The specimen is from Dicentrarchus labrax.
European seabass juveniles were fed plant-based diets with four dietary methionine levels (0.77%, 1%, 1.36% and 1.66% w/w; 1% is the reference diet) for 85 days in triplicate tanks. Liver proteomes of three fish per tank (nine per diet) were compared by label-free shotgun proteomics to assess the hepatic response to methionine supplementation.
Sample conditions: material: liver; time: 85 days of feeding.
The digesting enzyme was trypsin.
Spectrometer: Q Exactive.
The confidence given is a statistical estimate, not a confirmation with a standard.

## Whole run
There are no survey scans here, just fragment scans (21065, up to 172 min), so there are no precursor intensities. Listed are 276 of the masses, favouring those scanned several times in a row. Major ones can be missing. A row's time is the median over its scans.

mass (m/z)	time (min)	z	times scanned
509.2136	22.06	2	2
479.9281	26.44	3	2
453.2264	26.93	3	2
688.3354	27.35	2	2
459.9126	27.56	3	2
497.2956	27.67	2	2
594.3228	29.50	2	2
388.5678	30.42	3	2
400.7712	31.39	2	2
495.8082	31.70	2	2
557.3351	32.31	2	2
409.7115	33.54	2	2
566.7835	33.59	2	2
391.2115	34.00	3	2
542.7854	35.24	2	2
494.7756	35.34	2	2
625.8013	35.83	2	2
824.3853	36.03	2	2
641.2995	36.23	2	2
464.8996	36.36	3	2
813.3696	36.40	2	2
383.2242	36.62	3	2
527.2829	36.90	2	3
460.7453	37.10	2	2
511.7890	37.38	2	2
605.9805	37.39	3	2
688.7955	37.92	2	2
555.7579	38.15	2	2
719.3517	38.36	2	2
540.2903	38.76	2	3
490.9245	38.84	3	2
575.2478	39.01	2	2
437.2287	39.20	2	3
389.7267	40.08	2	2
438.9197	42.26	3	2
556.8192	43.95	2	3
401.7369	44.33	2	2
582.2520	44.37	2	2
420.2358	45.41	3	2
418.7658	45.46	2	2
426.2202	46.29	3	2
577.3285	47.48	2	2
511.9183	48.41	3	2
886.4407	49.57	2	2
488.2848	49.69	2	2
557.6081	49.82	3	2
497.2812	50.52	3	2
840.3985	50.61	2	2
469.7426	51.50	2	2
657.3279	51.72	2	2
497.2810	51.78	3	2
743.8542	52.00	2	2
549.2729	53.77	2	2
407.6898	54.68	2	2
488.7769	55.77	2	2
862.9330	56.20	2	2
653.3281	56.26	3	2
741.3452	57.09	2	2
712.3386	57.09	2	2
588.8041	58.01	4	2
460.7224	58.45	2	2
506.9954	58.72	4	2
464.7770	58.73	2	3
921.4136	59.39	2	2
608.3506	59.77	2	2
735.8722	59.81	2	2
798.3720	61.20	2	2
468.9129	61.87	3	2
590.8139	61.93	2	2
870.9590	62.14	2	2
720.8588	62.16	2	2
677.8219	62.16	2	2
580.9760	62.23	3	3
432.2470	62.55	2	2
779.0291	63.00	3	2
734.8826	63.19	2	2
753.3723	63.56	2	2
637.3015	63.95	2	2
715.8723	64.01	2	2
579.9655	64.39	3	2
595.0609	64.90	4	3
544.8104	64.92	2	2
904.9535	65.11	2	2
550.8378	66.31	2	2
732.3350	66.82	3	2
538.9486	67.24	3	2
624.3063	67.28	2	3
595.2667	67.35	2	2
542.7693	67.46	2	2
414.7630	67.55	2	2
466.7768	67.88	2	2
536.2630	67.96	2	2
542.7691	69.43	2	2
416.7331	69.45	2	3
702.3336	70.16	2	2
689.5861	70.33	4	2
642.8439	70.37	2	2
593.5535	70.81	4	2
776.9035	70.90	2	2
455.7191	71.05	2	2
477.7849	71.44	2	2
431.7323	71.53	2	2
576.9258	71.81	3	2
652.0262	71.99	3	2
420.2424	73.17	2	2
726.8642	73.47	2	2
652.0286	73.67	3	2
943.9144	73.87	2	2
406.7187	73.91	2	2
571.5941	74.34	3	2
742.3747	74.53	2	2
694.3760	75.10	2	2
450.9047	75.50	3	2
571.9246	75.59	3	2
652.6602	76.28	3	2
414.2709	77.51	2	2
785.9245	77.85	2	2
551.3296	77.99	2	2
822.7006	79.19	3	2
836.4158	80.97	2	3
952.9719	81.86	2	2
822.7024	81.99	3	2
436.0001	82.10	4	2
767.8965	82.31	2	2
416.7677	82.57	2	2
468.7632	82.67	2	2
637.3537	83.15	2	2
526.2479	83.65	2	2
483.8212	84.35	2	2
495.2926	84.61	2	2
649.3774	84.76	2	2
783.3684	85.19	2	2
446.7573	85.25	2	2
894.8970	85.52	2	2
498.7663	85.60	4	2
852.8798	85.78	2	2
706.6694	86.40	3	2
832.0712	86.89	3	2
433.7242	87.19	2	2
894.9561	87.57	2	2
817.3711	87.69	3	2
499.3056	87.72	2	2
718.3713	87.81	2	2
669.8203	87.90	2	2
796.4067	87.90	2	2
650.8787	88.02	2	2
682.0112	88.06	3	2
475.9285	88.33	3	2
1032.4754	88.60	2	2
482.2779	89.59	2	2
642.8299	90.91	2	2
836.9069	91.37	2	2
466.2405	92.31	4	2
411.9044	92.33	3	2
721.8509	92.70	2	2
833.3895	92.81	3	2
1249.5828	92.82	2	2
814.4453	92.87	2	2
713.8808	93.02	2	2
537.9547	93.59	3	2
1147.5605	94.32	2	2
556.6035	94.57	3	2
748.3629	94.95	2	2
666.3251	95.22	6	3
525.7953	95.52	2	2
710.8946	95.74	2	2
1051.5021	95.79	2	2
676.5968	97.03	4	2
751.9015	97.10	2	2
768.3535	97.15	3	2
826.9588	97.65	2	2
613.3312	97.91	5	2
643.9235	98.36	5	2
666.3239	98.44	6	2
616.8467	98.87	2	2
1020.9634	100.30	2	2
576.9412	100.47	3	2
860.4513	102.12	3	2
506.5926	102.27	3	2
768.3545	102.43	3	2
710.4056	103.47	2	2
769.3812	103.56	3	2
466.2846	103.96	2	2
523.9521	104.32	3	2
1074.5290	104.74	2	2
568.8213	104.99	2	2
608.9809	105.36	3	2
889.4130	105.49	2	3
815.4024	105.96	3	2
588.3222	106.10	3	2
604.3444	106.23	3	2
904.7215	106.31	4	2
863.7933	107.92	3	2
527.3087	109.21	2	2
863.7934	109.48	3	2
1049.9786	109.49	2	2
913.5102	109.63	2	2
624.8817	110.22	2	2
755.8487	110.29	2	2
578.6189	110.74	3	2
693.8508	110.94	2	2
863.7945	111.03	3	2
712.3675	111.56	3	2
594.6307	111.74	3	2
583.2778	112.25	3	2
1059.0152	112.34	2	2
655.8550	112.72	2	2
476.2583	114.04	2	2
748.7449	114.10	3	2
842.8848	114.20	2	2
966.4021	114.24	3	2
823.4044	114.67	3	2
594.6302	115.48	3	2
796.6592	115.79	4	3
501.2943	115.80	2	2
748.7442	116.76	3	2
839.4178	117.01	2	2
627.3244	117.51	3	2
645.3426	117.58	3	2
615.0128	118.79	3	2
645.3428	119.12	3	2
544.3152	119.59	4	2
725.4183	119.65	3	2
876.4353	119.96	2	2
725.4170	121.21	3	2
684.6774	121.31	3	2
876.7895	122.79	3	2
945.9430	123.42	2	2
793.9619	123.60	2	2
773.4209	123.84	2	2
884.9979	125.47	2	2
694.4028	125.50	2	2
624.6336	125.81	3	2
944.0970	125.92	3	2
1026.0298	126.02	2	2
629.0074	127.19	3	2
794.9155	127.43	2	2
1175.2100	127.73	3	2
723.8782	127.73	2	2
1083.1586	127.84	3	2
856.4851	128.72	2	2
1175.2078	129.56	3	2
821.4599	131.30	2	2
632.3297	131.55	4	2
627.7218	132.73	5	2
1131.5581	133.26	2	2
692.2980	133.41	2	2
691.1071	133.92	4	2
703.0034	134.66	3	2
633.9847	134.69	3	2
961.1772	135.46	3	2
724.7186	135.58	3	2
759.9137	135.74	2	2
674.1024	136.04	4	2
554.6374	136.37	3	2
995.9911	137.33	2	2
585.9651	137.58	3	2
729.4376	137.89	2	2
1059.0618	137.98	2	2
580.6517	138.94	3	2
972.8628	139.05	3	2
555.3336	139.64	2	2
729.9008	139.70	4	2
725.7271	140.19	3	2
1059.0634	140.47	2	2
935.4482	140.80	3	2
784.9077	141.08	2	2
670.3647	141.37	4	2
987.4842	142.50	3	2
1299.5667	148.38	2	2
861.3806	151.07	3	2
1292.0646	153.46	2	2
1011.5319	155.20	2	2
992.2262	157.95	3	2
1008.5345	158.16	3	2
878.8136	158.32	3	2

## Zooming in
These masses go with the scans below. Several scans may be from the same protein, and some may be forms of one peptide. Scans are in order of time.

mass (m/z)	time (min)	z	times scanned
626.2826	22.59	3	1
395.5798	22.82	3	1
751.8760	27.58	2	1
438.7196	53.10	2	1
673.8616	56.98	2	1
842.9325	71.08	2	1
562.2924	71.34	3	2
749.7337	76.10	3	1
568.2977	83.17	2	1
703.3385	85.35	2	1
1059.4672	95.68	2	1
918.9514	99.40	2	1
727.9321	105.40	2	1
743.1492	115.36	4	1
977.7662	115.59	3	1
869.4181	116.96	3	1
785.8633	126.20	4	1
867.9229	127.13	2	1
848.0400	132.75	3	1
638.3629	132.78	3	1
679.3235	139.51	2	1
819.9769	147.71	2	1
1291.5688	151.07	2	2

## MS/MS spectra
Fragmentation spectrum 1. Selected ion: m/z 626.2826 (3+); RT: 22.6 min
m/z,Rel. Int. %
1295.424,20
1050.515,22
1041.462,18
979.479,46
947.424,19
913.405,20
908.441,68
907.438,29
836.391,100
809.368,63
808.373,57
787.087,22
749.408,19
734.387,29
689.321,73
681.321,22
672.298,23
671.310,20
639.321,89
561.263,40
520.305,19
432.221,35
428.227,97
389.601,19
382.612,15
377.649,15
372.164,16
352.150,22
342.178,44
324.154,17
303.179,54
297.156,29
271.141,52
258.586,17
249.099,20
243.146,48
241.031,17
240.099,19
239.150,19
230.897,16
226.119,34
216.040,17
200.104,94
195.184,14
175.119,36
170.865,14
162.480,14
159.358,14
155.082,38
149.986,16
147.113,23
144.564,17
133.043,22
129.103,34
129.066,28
Shortlist: {"VRGDPNC[+57.0215]NQFQEEQR": "99%"}
Marked peaks:
133.043: imm C(cam)
175.119: y1
239.150: b2-NH3
303.179: y2
428.227: b4
432.221: y3
561.263: y4
639.321: b6
671.310: y5-H2O
672.298: y5-NH3
689.321: y5
836.391: y6
913.405: b8
947.424: y7-NH3
1041.462: b9

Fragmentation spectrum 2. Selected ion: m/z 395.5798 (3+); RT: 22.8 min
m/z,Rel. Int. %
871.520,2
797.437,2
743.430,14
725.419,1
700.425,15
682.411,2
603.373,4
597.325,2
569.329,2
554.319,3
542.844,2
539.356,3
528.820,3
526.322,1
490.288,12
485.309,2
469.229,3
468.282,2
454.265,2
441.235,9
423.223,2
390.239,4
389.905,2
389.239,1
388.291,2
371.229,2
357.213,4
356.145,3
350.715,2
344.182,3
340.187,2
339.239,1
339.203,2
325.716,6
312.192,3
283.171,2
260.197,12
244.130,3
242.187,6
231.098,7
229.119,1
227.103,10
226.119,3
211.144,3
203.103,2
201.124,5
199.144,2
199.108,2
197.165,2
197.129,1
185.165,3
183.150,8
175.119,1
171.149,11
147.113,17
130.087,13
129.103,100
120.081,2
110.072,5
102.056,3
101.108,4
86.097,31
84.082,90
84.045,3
Shortlist: {"KDIKPITEIK": "99%"}
Marked peaks:
84.045: imm E-H2O
84.082: imm K-NH3
86.097: imm L/I
101.108: a1
102.056: imm E
129.103: y1-H2O
130.087: y1-NH3
147.113: y1
226.119: b2-H2O
227.103: b2-NH3
242.187: y2-H2O
244.130: b2
260.197: y2
283.171: b5-NH3++
312.192: int PIT
339.203: b3-H2O
339.239: int IKP
340.187: b3-NH3
344.182: int ITE
350.715: y6++
357.213: b3
371.229: y3-H2O
389.239: y3
389.905: precursor-NH3+++
390.239: b7-NH3++
441.235: int PITE
454.265: b8-H2O++
468.282: b4-NH3
485.309: b4
490.288: y4
528.820: y9++
554.319: int PITEI
603.373: y5
682.411: y6-H2O
700.425: y6

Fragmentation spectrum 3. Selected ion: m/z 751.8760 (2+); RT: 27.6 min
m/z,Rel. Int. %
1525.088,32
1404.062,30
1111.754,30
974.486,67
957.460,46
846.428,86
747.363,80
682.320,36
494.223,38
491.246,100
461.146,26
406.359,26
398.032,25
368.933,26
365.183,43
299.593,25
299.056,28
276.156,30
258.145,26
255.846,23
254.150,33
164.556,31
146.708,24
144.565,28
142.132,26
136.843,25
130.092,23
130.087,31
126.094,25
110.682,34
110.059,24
Shortlist: {"EGLTQQVQQSQEK": "90%"}
Marked peaks:
130.087: y1-NH3
258.145: y2-H2O
276.156: y2
365.183: y6-H2O++
491.246: y4
747.363: y6
846.428: y7
957.460: y8-NH3
974.486: y8

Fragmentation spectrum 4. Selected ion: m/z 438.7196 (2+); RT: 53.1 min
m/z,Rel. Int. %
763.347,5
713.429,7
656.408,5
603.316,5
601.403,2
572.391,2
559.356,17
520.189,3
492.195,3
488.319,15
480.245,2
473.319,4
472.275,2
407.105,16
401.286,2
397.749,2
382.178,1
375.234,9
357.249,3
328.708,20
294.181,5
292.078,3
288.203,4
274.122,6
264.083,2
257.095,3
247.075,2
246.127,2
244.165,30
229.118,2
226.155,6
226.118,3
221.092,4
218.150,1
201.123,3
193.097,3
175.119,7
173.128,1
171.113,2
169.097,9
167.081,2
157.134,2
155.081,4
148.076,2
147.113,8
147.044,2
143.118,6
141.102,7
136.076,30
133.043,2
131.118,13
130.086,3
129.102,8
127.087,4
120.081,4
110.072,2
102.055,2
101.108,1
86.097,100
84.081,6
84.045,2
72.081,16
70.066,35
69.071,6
Shortlist: {"IC[+57.0215]MDIPK": "99%"}
Marked peaks:
70.066: imm P
84.081: imm K-NH3
86.097: imm L/I
101.108: imm K
129.102: y1-H2O
130.086: y1-NH3
133.043: imm C(cam)
147.113: y1
201.123: int DI-CO
226.155: y2-H2O
229.118: int DI
244.165: y2
246.127: a2
247.075: int MD
264.083: int C[+57.0215]M-CO
274.122: b2
292.078: int C[+57.0215]M
357.249: y3
382.178: y6++
407.105: int C[+57.0215]MD
472.275: y4
492.195: a4
520.189: b4
603.316: y5
763.347: y6
Another precursor seems to contribute: YGPALSIR (2+, m/z 438.75): y1 175.119, b2 221.092, y2 288.203, y3 375.234, y4 488.319, y5 559.356, y6 656.408, y7 713.429

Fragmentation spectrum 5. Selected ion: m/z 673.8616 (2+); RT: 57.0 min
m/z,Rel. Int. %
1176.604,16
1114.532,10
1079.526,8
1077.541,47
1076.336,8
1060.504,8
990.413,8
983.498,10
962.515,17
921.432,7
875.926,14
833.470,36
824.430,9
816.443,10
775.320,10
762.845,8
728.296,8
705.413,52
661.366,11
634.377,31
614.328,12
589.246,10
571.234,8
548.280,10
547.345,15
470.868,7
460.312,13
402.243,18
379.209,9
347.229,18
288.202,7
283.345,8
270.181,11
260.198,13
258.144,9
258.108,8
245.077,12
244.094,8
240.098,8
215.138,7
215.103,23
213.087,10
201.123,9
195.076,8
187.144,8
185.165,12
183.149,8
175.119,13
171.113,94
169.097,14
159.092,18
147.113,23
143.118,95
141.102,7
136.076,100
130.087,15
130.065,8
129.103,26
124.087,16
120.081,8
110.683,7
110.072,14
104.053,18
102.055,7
Shortlist: {"AVVDEQASSLSLK": "99%"}
Marked peaks:
102.055: imm E
129.103: y1-H2O
130.087: y1-NH3
143.118: a2
147.113: y1
171.113: b2
201.123: int SL
215.103: int VD
240.098: int EQ-H2O
245.077: int DE
258.108: int EQ
260.198: y2
270.181: b3
347.229: y3
460.312: y4
547.345: y5
634.377: y6
705.413: y7
816.443: y8-NH3
833.470: y8
962.515: y9
1077.541: y10
1176.604: y11

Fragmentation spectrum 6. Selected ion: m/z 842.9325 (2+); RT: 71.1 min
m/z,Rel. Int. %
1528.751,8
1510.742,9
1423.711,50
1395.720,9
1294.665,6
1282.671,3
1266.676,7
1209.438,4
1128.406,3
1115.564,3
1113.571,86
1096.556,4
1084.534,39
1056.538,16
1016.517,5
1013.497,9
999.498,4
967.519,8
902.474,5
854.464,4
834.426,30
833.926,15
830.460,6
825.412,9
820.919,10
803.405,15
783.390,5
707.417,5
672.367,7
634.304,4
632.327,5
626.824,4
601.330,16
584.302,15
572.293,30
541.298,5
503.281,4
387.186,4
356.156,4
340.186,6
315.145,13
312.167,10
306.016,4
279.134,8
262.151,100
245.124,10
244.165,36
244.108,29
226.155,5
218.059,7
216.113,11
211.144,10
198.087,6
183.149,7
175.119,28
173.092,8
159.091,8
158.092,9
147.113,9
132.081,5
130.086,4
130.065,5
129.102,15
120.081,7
Shortlist: {"GWATRPNVMAPLESR": "99%"}
Marked peaks:
158.092: y1-NH3
159.091: imm W
173.092: int AT
175.119: y1
183.149: int PL-CO
211.144: int PL
216.113: a2
244.108: b2
245.124: y2-NH3
262.151: y2
315.145: b3
340.186: int PLE
572.293: b5
584.302: y5-NH3
601.330: y5
626.824: y11-NH3++
672.367: y6
783.390: b7
803.405: y7
833.926: precursor-H2O++
834.426: precursor-NH3++
902.474: y8
999.498: y9-NH3
1013.497: b9
1016.517: y9
1056.538: a10
1084.534: b10
1113.571: y10
1266.676: a12
1294.665: b12
1395.720: a13
1423.711: b13
1510.742: b14

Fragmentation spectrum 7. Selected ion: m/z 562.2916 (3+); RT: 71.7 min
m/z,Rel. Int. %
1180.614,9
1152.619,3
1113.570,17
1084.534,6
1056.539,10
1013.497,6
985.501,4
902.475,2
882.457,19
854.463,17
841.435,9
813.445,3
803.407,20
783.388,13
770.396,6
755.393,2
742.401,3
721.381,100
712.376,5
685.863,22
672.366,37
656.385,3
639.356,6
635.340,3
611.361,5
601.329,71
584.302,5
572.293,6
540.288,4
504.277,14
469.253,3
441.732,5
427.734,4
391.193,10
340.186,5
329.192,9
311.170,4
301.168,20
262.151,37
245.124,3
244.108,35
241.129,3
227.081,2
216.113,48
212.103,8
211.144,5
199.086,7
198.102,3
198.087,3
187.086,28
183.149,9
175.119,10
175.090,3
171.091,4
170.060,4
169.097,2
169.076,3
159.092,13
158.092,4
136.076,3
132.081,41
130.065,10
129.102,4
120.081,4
Same neutral mass as scan 6, at another charge. Recurring here: scan 6's b10, y1, y2, y5, y6, y7, y8 and y10.
Shortlist: {"GWATRPNVMAPLESR": "99%"}
Marked peaks:
158.092: y1-NH3
159.092: imm W
169.097: int AP
175.119: y1
183.149: int PL-CO
211.144: int PL
212.103: int PN
216.113: a2
244.108: b2
245.124: y2-NH3
262.151: y2
301.168: y5++
311.170: int PNV
329.192: int ATR
340.186: int PLE
391.193: y3
441.732: b8++
469.253: int TRPN
504.277: y4
572.293: b5
584.302: y5-NH3
601.329: y5
635.340: y11++
672.366: y6
685.863: y12++
712.376: y13-H2O++
721.381: y13++
755.393: a7
783.388: b7
803.407: y7
854.463: a8
882.457: b8
902.475: y8
985.501: a9
1013.497: b9
1056.539: a10
1084.534: b10
1113.570: y10

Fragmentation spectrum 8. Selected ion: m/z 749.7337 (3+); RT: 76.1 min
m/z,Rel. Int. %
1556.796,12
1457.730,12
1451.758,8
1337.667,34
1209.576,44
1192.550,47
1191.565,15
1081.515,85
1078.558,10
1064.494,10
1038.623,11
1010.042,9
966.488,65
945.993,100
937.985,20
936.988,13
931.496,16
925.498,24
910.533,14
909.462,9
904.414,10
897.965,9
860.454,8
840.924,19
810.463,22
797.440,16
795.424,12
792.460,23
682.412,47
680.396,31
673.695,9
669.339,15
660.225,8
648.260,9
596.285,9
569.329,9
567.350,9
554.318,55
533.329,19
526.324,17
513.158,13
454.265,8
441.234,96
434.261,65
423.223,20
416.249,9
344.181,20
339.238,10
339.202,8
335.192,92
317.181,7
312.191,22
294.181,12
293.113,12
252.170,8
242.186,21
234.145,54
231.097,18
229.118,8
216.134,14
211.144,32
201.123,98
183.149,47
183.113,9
Shortlist: {"DIKPITEIKQN[+0.9840]GNDFVVTSK": "99%"}
Marked peaks:
183.149: int PI-CO
201.123: a2
211.144: int PI
216.134: y2-H2O
229.118: b2
231.097: int TE
234.145: y2
242.186: int IK
294.181: int PIT-H2O
312.191: int PIT
317.181: y3-H2O
335.192: y3
339.202: b3-H2O
339.238: int IKP
344.181: int ITE
416.249: y4-H2O
434.261: y4
441.234: int PITE
454.265: b4
533.329: y5
554.318: int PITEI
567.350: b5
596.285: y11-H2O++
669.339: y12++
673.695: y18+++
680.396: y6
682.412: int PITEIK
795.424: y7
797.440: b7
840.924: y15++
909.462: y8
936.988: y17-H2O++
945.993: y17++
966.488: y9
1010.042: y18++
1038.623: b9
1064.494: y10-NH3
1081.515: y10
1191.565: y11-H2O
1192.550: y11-NH3
1209.576: y11
1337.667: y12

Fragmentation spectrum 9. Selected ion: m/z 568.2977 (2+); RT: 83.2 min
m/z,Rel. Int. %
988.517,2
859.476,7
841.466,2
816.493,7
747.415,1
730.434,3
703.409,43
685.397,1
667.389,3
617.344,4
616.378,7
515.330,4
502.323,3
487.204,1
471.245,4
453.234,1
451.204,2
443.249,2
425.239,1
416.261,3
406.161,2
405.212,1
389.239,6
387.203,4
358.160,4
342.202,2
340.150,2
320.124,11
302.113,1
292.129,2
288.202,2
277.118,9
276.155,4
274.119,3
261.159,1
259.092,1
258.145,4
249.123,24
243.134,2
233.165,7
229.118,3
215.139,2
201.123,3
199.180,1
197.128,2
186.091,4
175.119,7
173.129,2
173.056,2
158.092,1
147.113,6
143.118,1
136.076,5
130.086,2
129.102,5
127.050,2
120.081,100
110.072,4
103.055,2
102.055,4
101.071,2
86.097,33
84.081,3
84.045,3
Shortlist: {"FEEIDIIEK": "99%"}
Marked peaks:
84.045: imm E-H2O
84.081: imm K-NH3
86.097: imm L/I
102.055: imm E
120.081: imm F
129.102: y1-H2O
130.086: y1-NH3
147.113: y1
201.123: int ID-CO
215.139: int EI-CO
229.118: int ID
243.134: int EI
249.123: a2
258.145: y2-H2O
259.092: int EE
276.155: y2
277.118: b2
340.150: int EID-H2O
342.202: int IDI
358.160: int EID
389.239: y3
406.161: b3
471.245: int EIDI
487.204: int EEID
502.323: y4
617.344: y5
730.434: y6
841.466: y7-H2O
859.476: y7
988.517: y8

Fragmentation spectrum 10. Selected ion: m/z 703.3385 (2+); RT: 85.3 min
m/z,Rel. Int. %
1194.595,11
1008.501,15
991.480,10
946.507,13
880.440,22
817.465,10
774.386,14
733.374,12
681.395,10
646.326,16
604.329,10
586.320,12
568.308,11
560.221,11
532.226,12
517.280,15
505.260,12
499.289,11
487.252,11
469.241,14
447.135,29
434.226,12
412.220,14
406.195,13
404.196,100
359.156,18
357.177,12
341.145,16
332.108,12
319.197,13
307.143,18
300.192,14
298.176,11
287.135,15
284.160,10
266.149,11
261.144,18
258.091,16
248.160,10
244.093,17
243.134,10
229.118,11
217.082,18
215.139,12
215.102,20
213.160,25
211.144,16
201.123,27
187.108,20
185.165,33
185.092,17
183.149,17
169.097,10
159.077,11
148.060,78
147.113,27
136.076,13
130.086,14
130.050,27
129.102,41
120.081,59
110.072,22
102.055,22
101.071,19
Shortlist: {"IVSAQSLSEDDIE": "99%"}
Marked peaks:
101.071: imm Q
102.055: imm E
130.050: y1-H2O
148.060: y1
185.165: a2
213.160: b2
243.134: y2-H2O
261.144: y2
287.135: int SAQ
300.192: b3
332.108: int SED
447.135: int SEDD
499.289: b5
568.308: b6-H2O
586.320: b6
681.395: b7-H2O

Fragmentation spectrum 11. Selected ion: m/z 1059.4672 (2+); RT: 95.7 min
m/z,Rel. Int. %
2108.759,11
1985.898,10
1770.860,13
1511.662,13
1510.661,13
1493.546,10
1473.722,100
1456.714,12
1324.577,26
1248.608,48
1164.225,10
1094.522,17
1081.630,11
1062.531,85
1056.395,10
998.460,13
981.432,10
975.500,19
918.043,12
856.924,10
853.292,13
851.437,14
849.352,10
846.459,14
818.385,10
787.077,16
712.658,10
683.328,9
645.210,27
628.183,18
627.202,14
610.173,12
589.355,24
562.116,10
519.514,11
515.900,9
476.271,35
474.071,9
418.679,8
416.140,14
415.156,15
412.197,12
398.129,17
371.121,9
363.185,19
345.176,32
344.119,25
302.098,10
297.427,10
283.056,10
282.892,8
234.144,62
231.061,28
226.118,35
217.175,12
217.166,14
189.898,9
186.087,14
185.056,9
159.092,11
Shortlist: {"DDANNDPQWSEEQLLESK": "99%"}
Marked peaks:
159.092: imm W
186.087: int AN
226.118: int PQ
231.061: b2
234.144: y2
302.098: b3
344.119: int NND
345.176: y3-H2O
363.185: y3
398.129: b4-H2O
412.197: int PQW
415.156: int DANN
416.140: b4
476.271: y4
589.355: y5
627.202: b6-H2O
628.183: b6-NH3
645.210: b6
846.459: y7
853.292: b8-NH3
975.500: y8
1056.395: b9
1062.531: y9
1248.608: y10
1473.722: y12

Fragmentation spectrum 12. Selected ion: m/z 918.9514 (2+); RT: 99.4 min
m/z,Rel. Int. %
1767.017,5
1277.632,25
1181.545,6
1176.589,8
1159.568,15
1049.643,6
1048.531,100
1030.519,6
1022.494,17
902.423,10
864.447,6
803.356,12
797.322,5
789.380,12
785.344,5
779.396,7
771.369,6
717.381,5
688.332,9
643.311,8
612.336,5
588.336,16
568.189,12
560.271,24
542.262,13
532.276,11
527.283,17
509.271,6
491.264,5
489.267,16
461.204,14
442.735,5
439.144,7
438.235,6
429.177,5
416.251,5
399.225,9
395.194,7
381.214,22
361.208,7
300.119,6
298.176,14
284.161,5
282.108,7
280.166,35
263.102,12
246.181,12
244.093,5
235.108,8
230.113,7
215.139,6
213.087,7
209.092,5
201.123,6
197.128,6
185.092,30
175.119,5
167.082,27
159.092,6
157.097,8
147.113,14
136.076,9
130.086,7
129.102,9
Shortlist: {"FDPSLTQPSFEVQDVK": "99%"}
Marked peaks:
129.102: y1-H2O
130.086: y1-NH3
147.113: y1
157.097: int PS-CO
167.082: int PS-H2O
185.092: int PS
197.128: int LT-H2O
201.123: int SL
213.087: int DP
215.139: int LT
230.113: int TQ
235.108: a2
244.093: int QD
246.181: y2
263.102: b2
280.166: int PSL-H2O
282.108: int DPS-H2O
298.176: int PSL
300.119: int DPS
361.208: y3
399.225: int PSLT
429.177: b4-H2O
461.204: int PSFE
489.267: y4
527.283: int PSLTQ
532.276: a5
542.262: b5-H2O
560.271: b5
588.336: y5
643.311: b6-H2O
688.332: int PSFEVQ
717.381: y6
771.369: b7-H2O
779.396: y14-NH3++
789.380: b7
864.447: y7
1030.519: y9-H2O
1048.531: y9
1159.568: y10-NH3
1176.589: y10
1277.632: y11

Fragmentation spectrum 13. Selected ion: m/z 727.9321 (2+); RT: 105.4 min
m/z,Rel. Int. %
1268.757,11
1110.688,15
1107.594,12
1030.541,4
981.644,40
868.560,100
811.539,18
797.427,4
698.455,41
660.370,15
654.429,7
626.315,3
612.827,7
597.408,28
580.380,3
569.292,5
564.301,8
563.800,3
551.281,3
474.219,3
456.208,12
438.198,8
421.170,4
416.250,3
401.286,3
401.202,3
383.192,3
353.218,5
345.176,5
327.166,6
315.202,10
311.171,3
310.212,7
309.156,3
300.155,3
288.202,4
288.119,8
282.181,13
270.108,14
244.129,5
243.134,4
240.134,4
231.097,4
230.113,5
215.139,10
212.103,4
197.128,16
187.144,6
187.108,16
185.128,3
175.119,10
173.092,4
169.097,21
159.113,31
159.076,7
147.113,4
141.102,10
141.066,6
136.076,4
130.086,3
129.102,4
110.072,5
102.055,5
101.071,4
Shortlist: {"SVGTELGITPVIIR": "99%"}
Marked peaks:
102.055: imm E
141.066: int GT-H2O
159.076: int GT
159.113: a2
169.097: b2-H2O
175.119: y1
187.108: b2
197.128: int PV
231.097: int TE
243.134: int EL
244.129: b3
270.108: int GTE-H2O
288.119: int GTE
288.202: y2
300.155: int ELG
310.212: int PVI
327.166: b4-H2O
345.176: b4
401.202: int GTEL
401.286: y3
456.208: b5-H2O
474.219: b5
569.292: b6-H2O
580.380: y5-NH3
597.408: y5
626.315: b7-H2O
698.455: y6
811.539: y7
868.560: y8
981.644: y9
1110.688: y10
1268.757: y12
Another precursor seems to contribute: ITIPALATQYPNVHPFTPAK (3+, m/z 727.07): y1 147.113, b2 215.139, y3 315.202, y4 416.250, y6 660.370, y7 797.427, y10 1107.594

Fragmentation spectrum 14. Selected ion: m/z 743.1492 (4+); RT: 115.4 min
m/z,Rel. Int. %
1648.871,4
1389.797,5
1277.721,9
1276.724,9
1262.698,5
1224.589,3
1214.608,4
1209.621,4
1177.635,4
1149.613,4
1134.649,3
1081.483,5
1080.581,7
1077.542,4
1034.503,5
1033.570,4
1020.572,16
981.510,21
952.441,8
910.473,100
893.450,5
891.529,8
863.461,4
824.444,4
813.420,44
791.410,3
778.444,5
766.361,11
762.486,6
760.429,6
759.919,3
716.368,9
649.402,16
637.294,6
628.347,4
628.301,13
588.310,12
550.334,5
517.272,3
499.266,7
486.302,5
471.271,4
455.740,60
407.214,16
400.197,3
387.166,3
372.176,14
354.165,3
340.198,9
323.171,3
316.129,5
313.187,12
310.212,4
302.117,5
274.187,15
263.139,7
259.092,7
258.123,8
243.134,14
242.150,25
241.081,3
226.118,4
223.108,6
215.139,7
Shortlist: {"AAVAWEPNKPLVIEEIEVAPPQANEVR": "99%"}
Marked peaks:
215.139: int IE-CO
226.118: int PQ
241.081: int EE-H2O
242.150: b3
243.134: int IE
258.123: int AW
259.092: int EE
274.187: y2
310.212: int PLV
313.187: b4
316.129: int WE
323.171: int PPQ
340.198: int PNK
354.165: int IEE-H2O
372.176: int IEE
387.166: int AWE
407.214: y7++
455.740: y8++
471.271: a5
499.266: b5
517.272: y4
550.334: int PNKPL
588.310: y5
637.294: int PPQANE
649.402: int PNKPLV
716.368: y6
759.919: b14++
813.420: y7
824.444: b15++
893.450: y8-NH3
910.473: y8
981.510: y9
1080.581: y10
1177.635: b11
1209.621: y11
1389.797: b13

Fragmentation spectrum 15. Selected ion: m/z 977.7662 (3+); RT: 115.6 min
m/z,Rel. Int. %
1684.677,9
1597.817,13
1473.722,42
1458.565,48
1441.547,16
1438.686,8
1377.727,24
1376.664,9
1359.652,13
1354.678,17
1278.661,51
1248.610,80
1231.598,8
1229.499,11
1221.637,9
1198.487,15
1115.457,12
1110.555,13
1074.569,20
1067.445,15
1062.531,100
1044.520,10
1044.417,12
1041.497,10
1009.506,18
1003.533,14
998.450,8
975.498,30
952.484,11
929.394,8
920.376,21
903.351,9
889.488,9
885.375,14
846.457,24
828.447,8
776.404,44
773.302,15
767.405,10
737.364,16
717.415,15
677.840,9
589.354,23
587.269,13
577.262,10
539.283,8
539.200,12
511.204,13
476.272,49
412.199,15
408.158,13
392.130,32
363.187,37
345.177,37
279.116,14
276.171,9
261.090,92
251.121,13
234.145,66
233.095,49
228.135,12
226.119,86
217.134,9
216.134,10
Against scan 11, the neutral mass is about 813.36 Da heavier. Recurring here: scan 11's y3, y4, y5, y7, y8, y9, y10 and y12. Shifted by that mass: that scan's b2 to 1044.417 (b8 here), b3 to 1115.457 (b9 here), b4 to 1229.499 (b10 here), b6 to 1458.565 (b12 here).
Shortlist: {"MEMFFKDDANNDPQWSEEQLLESK": "99%"}
Marked peaks:
216.134: y2-H2O
226.119: int PQ
233.095: a2
234.145: y2
251.121: int MF-CO
261.090: b2
276.171: int FK
279.116: int MF
345.177: y3-H2O
363.187: y3
392.130: b3
408.158: int EMF
412.199: int PQW
476.272: y4
511.204: a4
539.200: b4
589.354: y5
717.415: y6
737.364: y12++
828.447: y7-H2O
846.457: y7
929.394: b7
975.498: y8
1044.417: b8
1044.520: y9-H2O
1062.531: y9
1115.457: b9
1229.499: b10
1248.610: y10
1359.652: y11-NH3
1376.664: y11
1441.547: b12-NH3
1458.565: b12
1473.722: y12
Another precursor seems to contribute: NLEGYVGFANLPNQVYR (2+, m/z 977.49): b2 228.135, b5 577.262, y6 776.404, y7 889.488, y8 1003.533, y9 1074.569, y10 1221.637, y11 1278.661, y12 1377.727, y14 1597.817

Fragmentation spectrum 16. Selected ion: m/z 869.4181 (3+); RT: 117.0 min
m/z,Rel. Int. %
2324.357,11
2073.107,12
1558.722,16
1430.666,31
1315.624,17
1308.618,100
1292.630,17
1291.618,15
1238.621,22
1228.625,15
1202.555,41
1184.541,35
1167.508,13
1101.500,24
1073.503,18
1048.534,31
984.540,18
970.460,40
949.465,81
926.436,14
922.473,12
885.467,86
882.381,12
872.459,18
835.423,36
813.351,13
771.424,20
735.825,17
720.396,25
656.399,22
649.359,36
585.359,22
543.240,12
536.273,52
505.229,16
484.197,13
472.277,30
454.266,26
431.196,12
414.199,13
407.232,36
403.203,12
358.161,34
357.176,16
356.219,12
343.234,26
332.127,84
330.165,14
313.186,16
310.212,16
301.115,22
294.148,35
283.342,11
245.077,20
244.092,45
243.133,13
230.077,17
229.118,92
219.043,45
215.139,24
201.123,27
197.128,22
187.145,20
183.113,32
Shortlist: {"LDEFITHNMTLDQVNDAIELM[+15.9949]K": "99%"}
Marked peaks:
187.145: int IT-CO
197.128: int IT-H2O
201.123: a2
215.139: int IT
229.118: b2
230.077: int ND
243.133: int IE
244.092: int DQ
245.077: int DE
294.148: y2
301.115: int NDA
330.165: a3
343.234: y3-CH4SO
356.219: int IEL
357.176: int LDQ
358.161: b3
407.232: y3
414.199: int NDAI
472.277: y4-CH4SO
484.197: int THNM
505.229: b4
536.273: y4
585.359: y5-CH4SO
649.359: y5
656.399: y6-CH4SO
720.396: y6
771.424: y7-CH4SO
835.423: y7
885.467: y8-CH4SO
949.465: y8
970.460: b8
984.540: y9-CH4SO
1048.534: y9
1073.503: a9
1101.500: b9
1184.541: b10-H2O
1202.555: b10
1291.618: y11
1292.630: y11 13C
1315.624: b11
1430.666: b12
1558.722: b13

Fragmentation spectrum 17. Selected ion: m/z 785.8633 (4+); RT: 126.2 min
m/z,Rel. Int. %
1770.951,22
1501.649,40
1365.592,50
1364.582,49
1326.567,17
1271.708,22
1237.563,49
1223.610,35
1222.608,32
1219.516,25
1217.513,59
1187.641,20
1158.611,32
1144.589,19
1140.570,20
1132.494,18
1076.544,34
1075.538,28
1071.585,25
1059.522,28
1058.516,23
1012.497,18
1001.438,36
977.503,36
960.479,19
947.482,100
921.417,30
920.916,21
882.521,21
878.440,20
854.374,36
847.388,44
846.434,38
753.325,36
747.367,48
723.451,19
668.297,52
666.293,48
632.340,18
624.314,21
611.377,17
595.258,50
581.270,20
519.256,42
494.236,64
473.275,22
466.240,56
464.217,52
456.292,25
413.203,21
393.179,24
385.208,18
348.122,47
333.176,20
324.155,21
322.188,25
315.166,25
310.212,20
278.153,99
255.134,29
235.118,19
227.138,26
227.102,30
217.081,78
Shortlist: {"SSGDLAHPLVYC[+57.0215]PELHFSEFTSAMADMK": "99%"}
Marked peaks:
278.153: y2
310.212: int PLV
322.188: int LAH
393.179: y3
464.217: y4
473.275: int PLVY
595.258: y5
624.314: int PELHF
666.293: y6
668.297: b7
753.325: y7
854.374: y8
878.440: b9
920.916: y16++
921.417: y16++ 13C
977.503: b10
1001.438: y9
1140.570: b11
1217.513: y11
1364.582: y12
1365.592: y12 13C
1501.649: y13
Another precursor seems to contribute: TDMFQTVDLWEGK (2+, m/z 785.37): b2 217.081, y3 333.176, b3 348.122, y4 519.256, y5 632.340, y6 747.367, y7 846.434, y8 947.482, y9 1075.538, y10 1222.608

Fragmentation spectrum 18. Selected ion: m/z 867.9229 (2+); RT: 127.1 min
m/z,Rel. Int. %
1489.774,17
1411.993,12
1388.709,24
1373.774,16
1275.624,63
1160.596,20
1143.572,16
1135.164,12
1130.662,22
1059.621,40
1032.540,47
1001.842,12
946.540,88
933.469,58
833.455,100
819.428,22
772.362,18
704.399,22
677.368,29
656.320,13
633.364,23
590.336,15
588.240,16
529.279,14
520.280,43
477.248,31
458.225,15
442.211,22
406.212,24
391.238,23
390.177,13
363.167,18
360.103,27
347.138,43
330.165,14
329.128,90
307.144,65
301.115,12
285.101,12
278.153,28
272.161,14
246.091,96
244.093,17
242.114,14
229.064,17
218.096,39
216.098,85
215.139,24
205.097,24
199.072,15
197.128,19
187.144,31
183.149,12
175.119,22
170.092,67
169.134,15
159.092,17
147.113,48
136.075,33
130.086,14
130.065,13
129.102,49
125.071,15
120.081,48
Shortlist: {"NMTLDQVNDAIELMK": "99%"}
Marked peaks:
129.102: y1-H2O
130.086: y1-NH3
147.113: y1
187.144: int TL-CO
197.128: int TL-H2O
215.139: int TL
216.098: int DQ-CO
218.096: a2
229.064: b2-NH3
244.093: int DQ
246.091: b2
278.153: y2
301.115: int NDA
329.128: b3-H2O
330.165: int TLD
347.138: b3
391.238: y3
442.211: b4-H2O
458.225: int TLDQ
520.280: y4
633.364: y5
704.399: y6
819.428: y7
933.469: y8
1032.540: y9
1143.572: y10-NH3
1160.596: y10
1275.624: y11
1388.709: y12

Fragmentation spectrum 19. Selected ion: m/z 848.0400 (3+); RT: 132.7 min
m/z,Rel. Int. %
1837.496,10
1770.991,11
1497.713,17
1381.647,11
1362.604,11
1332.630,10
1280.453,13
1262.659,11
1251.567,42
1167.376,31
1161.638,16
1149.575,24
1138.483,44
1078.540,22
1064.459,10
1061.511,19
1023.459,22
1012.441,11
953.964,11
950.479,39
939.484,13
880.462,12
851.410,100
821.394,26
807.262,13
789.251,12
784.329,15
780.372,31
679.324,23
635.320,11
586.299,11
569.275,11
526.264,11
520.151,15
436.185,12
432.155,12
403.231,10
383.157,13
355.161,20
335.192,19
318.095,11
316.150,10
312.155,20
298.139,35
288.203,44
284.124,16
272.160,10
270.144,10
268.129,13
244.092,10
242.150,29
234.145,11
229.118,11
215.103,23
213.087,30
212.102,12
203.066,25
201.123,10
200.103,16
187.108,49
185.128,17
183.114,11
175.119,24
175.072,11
Shortlist: {"SDDDSSEAMNDILAQVATNTETSK": "99%"}
Marked peaks:
175.072: a2
203.066: b2
234.145: y2
272.160: int VAT
318.095: b3
335.192: y3
432.155: int AMND
520.151: b5
679.324: y6
780.372: y7
789.251: b8-H2O
807.262: b8
851.410: y8
950.479: y9
1061.511: y10-NH3
1078.540: y10
1149.575: y11
1167.376: b11
1262.659: y12
1280.453: b12

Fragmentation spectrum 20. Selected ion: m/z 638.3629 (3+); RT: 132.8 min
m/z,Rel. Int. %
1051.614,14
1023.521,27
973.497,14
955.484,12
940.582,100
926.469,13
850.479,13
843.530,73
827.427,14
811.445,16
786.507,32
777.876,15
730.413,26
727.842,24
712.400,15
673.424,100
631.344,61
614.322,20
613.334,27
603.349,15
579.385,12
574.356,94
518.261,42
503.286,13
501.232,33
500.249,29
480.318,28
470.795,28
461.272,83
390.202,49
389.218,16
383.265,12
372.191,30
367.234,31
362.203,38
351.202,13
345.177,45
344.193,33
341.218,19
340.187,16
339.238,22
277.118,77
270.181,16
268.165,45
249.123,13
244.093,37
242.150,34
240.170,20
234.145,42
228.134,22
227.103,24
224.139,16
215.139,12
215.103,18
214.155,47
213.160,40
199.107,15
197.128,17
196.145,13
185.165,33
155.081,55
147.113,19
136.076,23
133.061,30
Shortlist: {"QIFELVDQPGLVLVQSK": "99%"}
Marked peaks:
147.113: y1
155.081: int PG
185.165: int LV-CO
213.160: int LV
214.155: a2
215.103: int VD
224.139: b2-H2O
228.134: int VQ
234.145: y2
242.150: b2
244.093: int DQ
249.123: int FE-CO
268.165: int PGL
270.181: int GLV
277.118: int FE
341.218: int LVQ
344.193: y3-H2O
345.177: y3-NH3
362.203: y3
367.234: int PGLV
372.191: b3-NH3
383.265: int GLVL
389.218: b3
390.202: int IFE
461.272: y4
470.795: y9++
480.318: int PGLVL
500.249: b4-H2O
501.232: b4-NH3
503.286: int IFEL
518.261: b4
574.356: y5
579.385: int PGLVLV
603.349: a5
613.334: b5-H2O
614.322: b5-NH3
631.344: b5
673.424: y6
712.400: b6-H2O
730.413: b6
786.507: y7
827.427: b7-H2O
843.530: y8
940.582: y9
955.484: b8-H2O
973.497: b8
1051.614: y10-NH3

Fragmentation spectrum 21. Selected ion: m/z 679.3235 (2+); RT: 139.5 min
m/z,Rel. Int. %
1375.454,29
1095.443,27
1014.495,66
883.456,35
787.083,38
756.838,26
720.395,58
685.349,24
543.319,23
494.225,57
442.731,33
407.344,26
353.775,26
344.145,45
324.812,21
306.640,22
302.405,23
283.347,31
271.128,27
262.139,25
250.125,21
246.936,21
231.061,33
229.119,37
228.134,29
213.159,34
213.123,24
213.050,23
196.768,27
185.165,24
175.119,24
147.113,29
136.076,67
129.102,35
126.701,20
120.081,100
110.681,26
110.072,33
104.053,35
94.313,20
Shortlist: {"DDIMYLLTMDK": "99%"}
Marked peaks:
104.053: imm M
129.102: y1-H2O
136.076: imm Y
147.113: y1
213.050: b2-H2O
231.061: b2
262.139: y2
344.145: b3
494.225: y4
720.395: y6
883.456: y7
1014.495: y8

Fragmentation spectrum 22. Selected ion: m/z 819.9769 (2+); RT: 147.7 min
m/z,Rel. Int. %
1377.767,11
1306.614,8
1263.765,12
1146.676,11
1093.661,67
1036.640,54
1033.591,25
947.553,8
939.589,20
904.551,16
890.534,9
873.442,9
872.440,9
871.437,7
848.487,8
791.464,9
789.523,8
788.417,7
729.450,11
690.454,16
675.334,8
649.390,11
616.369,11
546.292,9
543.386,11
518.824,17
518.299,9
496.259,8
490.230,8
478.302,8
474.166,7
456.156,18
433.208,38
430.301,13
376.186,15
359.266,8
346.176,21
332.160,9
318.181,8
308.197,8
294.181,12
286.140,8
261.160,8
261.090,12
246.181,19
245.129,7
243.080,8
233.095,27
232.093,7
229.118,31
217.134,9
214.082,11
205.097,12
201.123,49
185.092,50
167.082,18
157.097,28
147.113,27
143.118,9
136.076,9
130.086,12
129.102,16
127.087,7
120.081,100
Shortlist: {"DIFGLGPPLILDAAVK": "99%"}
Marked peaks:
120.081: imm F
129.102: y1-H2O
130.086: y1-NH3
147.113: y1
201.123: a2
205.097: int FG
229.118: b2
246.181: y2
261.160: int IF
308.197: int PPL
318.181: int IFG
376.186: b3
433.208: b4
518.299: a5
518.824: y10++
546.292: b5
616.369: y6
649.390: int PPLILD
729.450: y7
939.589: y9
1036.640: y10
1093.661: y11
1263.765: y13

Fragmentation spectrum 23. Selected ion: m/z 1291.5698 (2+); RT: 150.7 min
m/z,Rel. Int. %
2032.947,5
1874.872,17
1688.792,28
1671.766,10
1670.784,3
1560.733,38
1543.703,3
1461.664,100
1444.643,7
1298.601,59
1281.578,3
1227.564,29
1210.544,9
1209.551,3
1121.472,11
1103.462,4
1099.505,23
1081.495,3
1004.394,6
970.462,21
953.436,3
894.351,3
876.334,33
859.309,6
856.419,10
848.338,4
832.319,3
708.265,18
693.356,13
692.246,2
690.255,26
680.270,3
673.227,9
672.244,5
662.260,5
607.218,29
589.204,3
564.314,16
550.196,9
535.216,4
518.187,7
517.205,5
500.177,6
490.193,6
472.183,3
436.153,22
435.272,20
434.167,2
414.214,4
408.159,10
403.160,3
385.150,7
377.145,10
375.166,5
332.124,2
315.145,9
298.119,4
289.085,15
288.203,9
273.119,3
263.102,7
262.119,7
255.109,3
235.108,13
Shortlist: {"[+42.0106]-MDFNGTWQVYAQENYEEFLR": "99%"}
Marked peaks:
235.108: int YA
255.109: int NGT-H2O
262.119: int FN
263.102: int DF
273.119: int NGT
288.203: y2
289.085: b2
315.145: int WQ
377.145: int DFN
408.159: a3
414.214: int WQV
434.167: int DFNG
435.272: y3
436.153: b3
535.216: int QENY
550.196: b4
564.314: y4
589.204: b5-H2O
607.218: b5
680.270: a6
690.255: b6-H2O
693.356: y5
708.265: b6
856.419: y6
876.334: b7-H2O
894.351: b7
953.436: y7-NH3
970.462: y7
1004.394: b8-H2O
1081.495: y8-H2O
1099.505: y8
1103.462: b9-H2O
1121.472: b9
1209.551: y9-H2O
1210.544: y9-NH3
1227.564: y9
1281.578: y10-NH3
1298.601: y10
1444.643: y11-NH3
1461.664: y11
1543.703: y12-NH3
1560.733: y12
1670.784: y13-H2O
1671.766: y13-NH3
1688.792: y13
1874.872: y14
2032.947: y16

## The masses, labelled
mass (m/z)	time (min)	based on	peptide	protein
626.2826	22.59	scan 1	VRGDPNC[+57.0215]NQFQEEQR	Insulin-like growth factor binding protein 2b (A0A8C4IEX0)
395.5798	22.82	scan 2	KDIKPITEIK	Cytosolic fatty-acid binding proteins domain-containing protein (A0A8C4E9B1)
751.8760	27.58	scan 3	EGLTQQVQQSQEK	ppp1r21
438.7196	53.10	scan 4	IC[+57.0215]MDIPK	Pyridoxal kinase (A0A8C4D901)
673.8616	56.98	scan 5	AVVDEQASSLSLK	ppp1r21
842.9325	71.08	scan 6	GWATRPNVMAPLESR	Enoyl reductase (ER) domain-containing protein (A0A8P4G658)
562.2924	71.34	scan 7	GWATRPNVMAPLESR	Enoyl reductase (ER) domain-containing protein (A0A8P4G658)
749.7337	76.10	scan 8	DIKPITEIKQN[+0.9840]GNDFVVTSK	Cytosolic fatty-acid binding proteins domain-containing protein (A0A8C4E9B1)
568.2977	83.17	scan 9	FEEIDIIEK	HHIP like 1 (A0A8C4NQG5)
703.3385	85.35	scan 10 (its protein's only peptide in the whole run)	IVSAQSLSEDDIE	tomm20b (rests on one peptide)
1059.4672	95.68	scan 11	DDANNDPQWSEEQLLESK	paics
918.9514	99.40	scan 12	FDPSLTQPSFEVQDVK	hdhd5
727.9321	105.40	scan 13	SVGTELGITPVIIR	Aminopeptidase like 1 (A0A8P4G9P6)
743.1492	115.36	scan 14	AAVAWEPNKPLVIEEIEVAPPQANEVR	Enoyl reductase (ER) domain-containing protein (A0A8P4G658)
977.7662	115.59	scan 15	MEMFFKDDANNDPQWSEEQLLESK	paics
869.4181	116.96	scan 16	LDEFITHNMTLDQVNDAIELM[+15.9949]K	Enoyl reductase (ER) domain-containing protein (A0A8P4G658)
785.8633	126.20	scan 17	SSGDLAHPLVYC[+57.0215]PELHFSEFTSAMADMK	Aminopeptidase like 1 (A0A8P4G9P6)
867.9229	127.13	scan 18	NMTLDQVNDAIELMK	Enoyl reductase (ER) domain-containing protein (A0A8P4G658)
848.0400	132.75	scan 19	SDDDSSEAMNDILAQVATNTETSK	ap1g1
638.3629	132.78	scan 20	QIFELVDQPGLVLVQSK	paics
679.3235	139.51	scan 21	DDIMYLLTMDK	uba2
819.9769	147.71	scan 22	DIFGLGPPLILDAAVK	ifrd2
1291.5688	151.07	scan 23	[+42.0106]-MDFNGTWQVYAQENYEEFLR	Cytosolic fatty-acid binding proteins domain-containing protein (A0A8C4E9B1)

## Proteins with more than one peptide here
- Scans 2, 8 and 23: 3 peptides of Cytosolic fatty-acid binding proteins domain-containing protein (A0A8C4E9B1). These scans cover residues 35-54 and 67-87 of its 189 residues.
- Scans 3 and 5: 2 peptides of Protein phosphatase 1 regulatory subunit 21 (ppp1r21, A0A8C4EMT4). These scans cover residues 31-43 and 559-571 of its 785 residues.
- Scans 6, 7, 14, 16 and 18: 4 peptides of Enoyl reductase (ER) domain-containing protein (A0A8P4G658). These scans cover residues 45-71, 149-163 and 375-396 of its 410 residues.
- Scans 11, 15 and 20: 3 peptides of PurE domain-containing protein (paics, A0A8C4F1X2). These scans cover residues 620-636 and 726-749 of its 1025 residues.
- Scans 13 and 17: 2 peptides of Aminopeptidase like 1 (A0A8P4G9P6). These scans cover residues 206-219 and 406-433 of its 526 residues.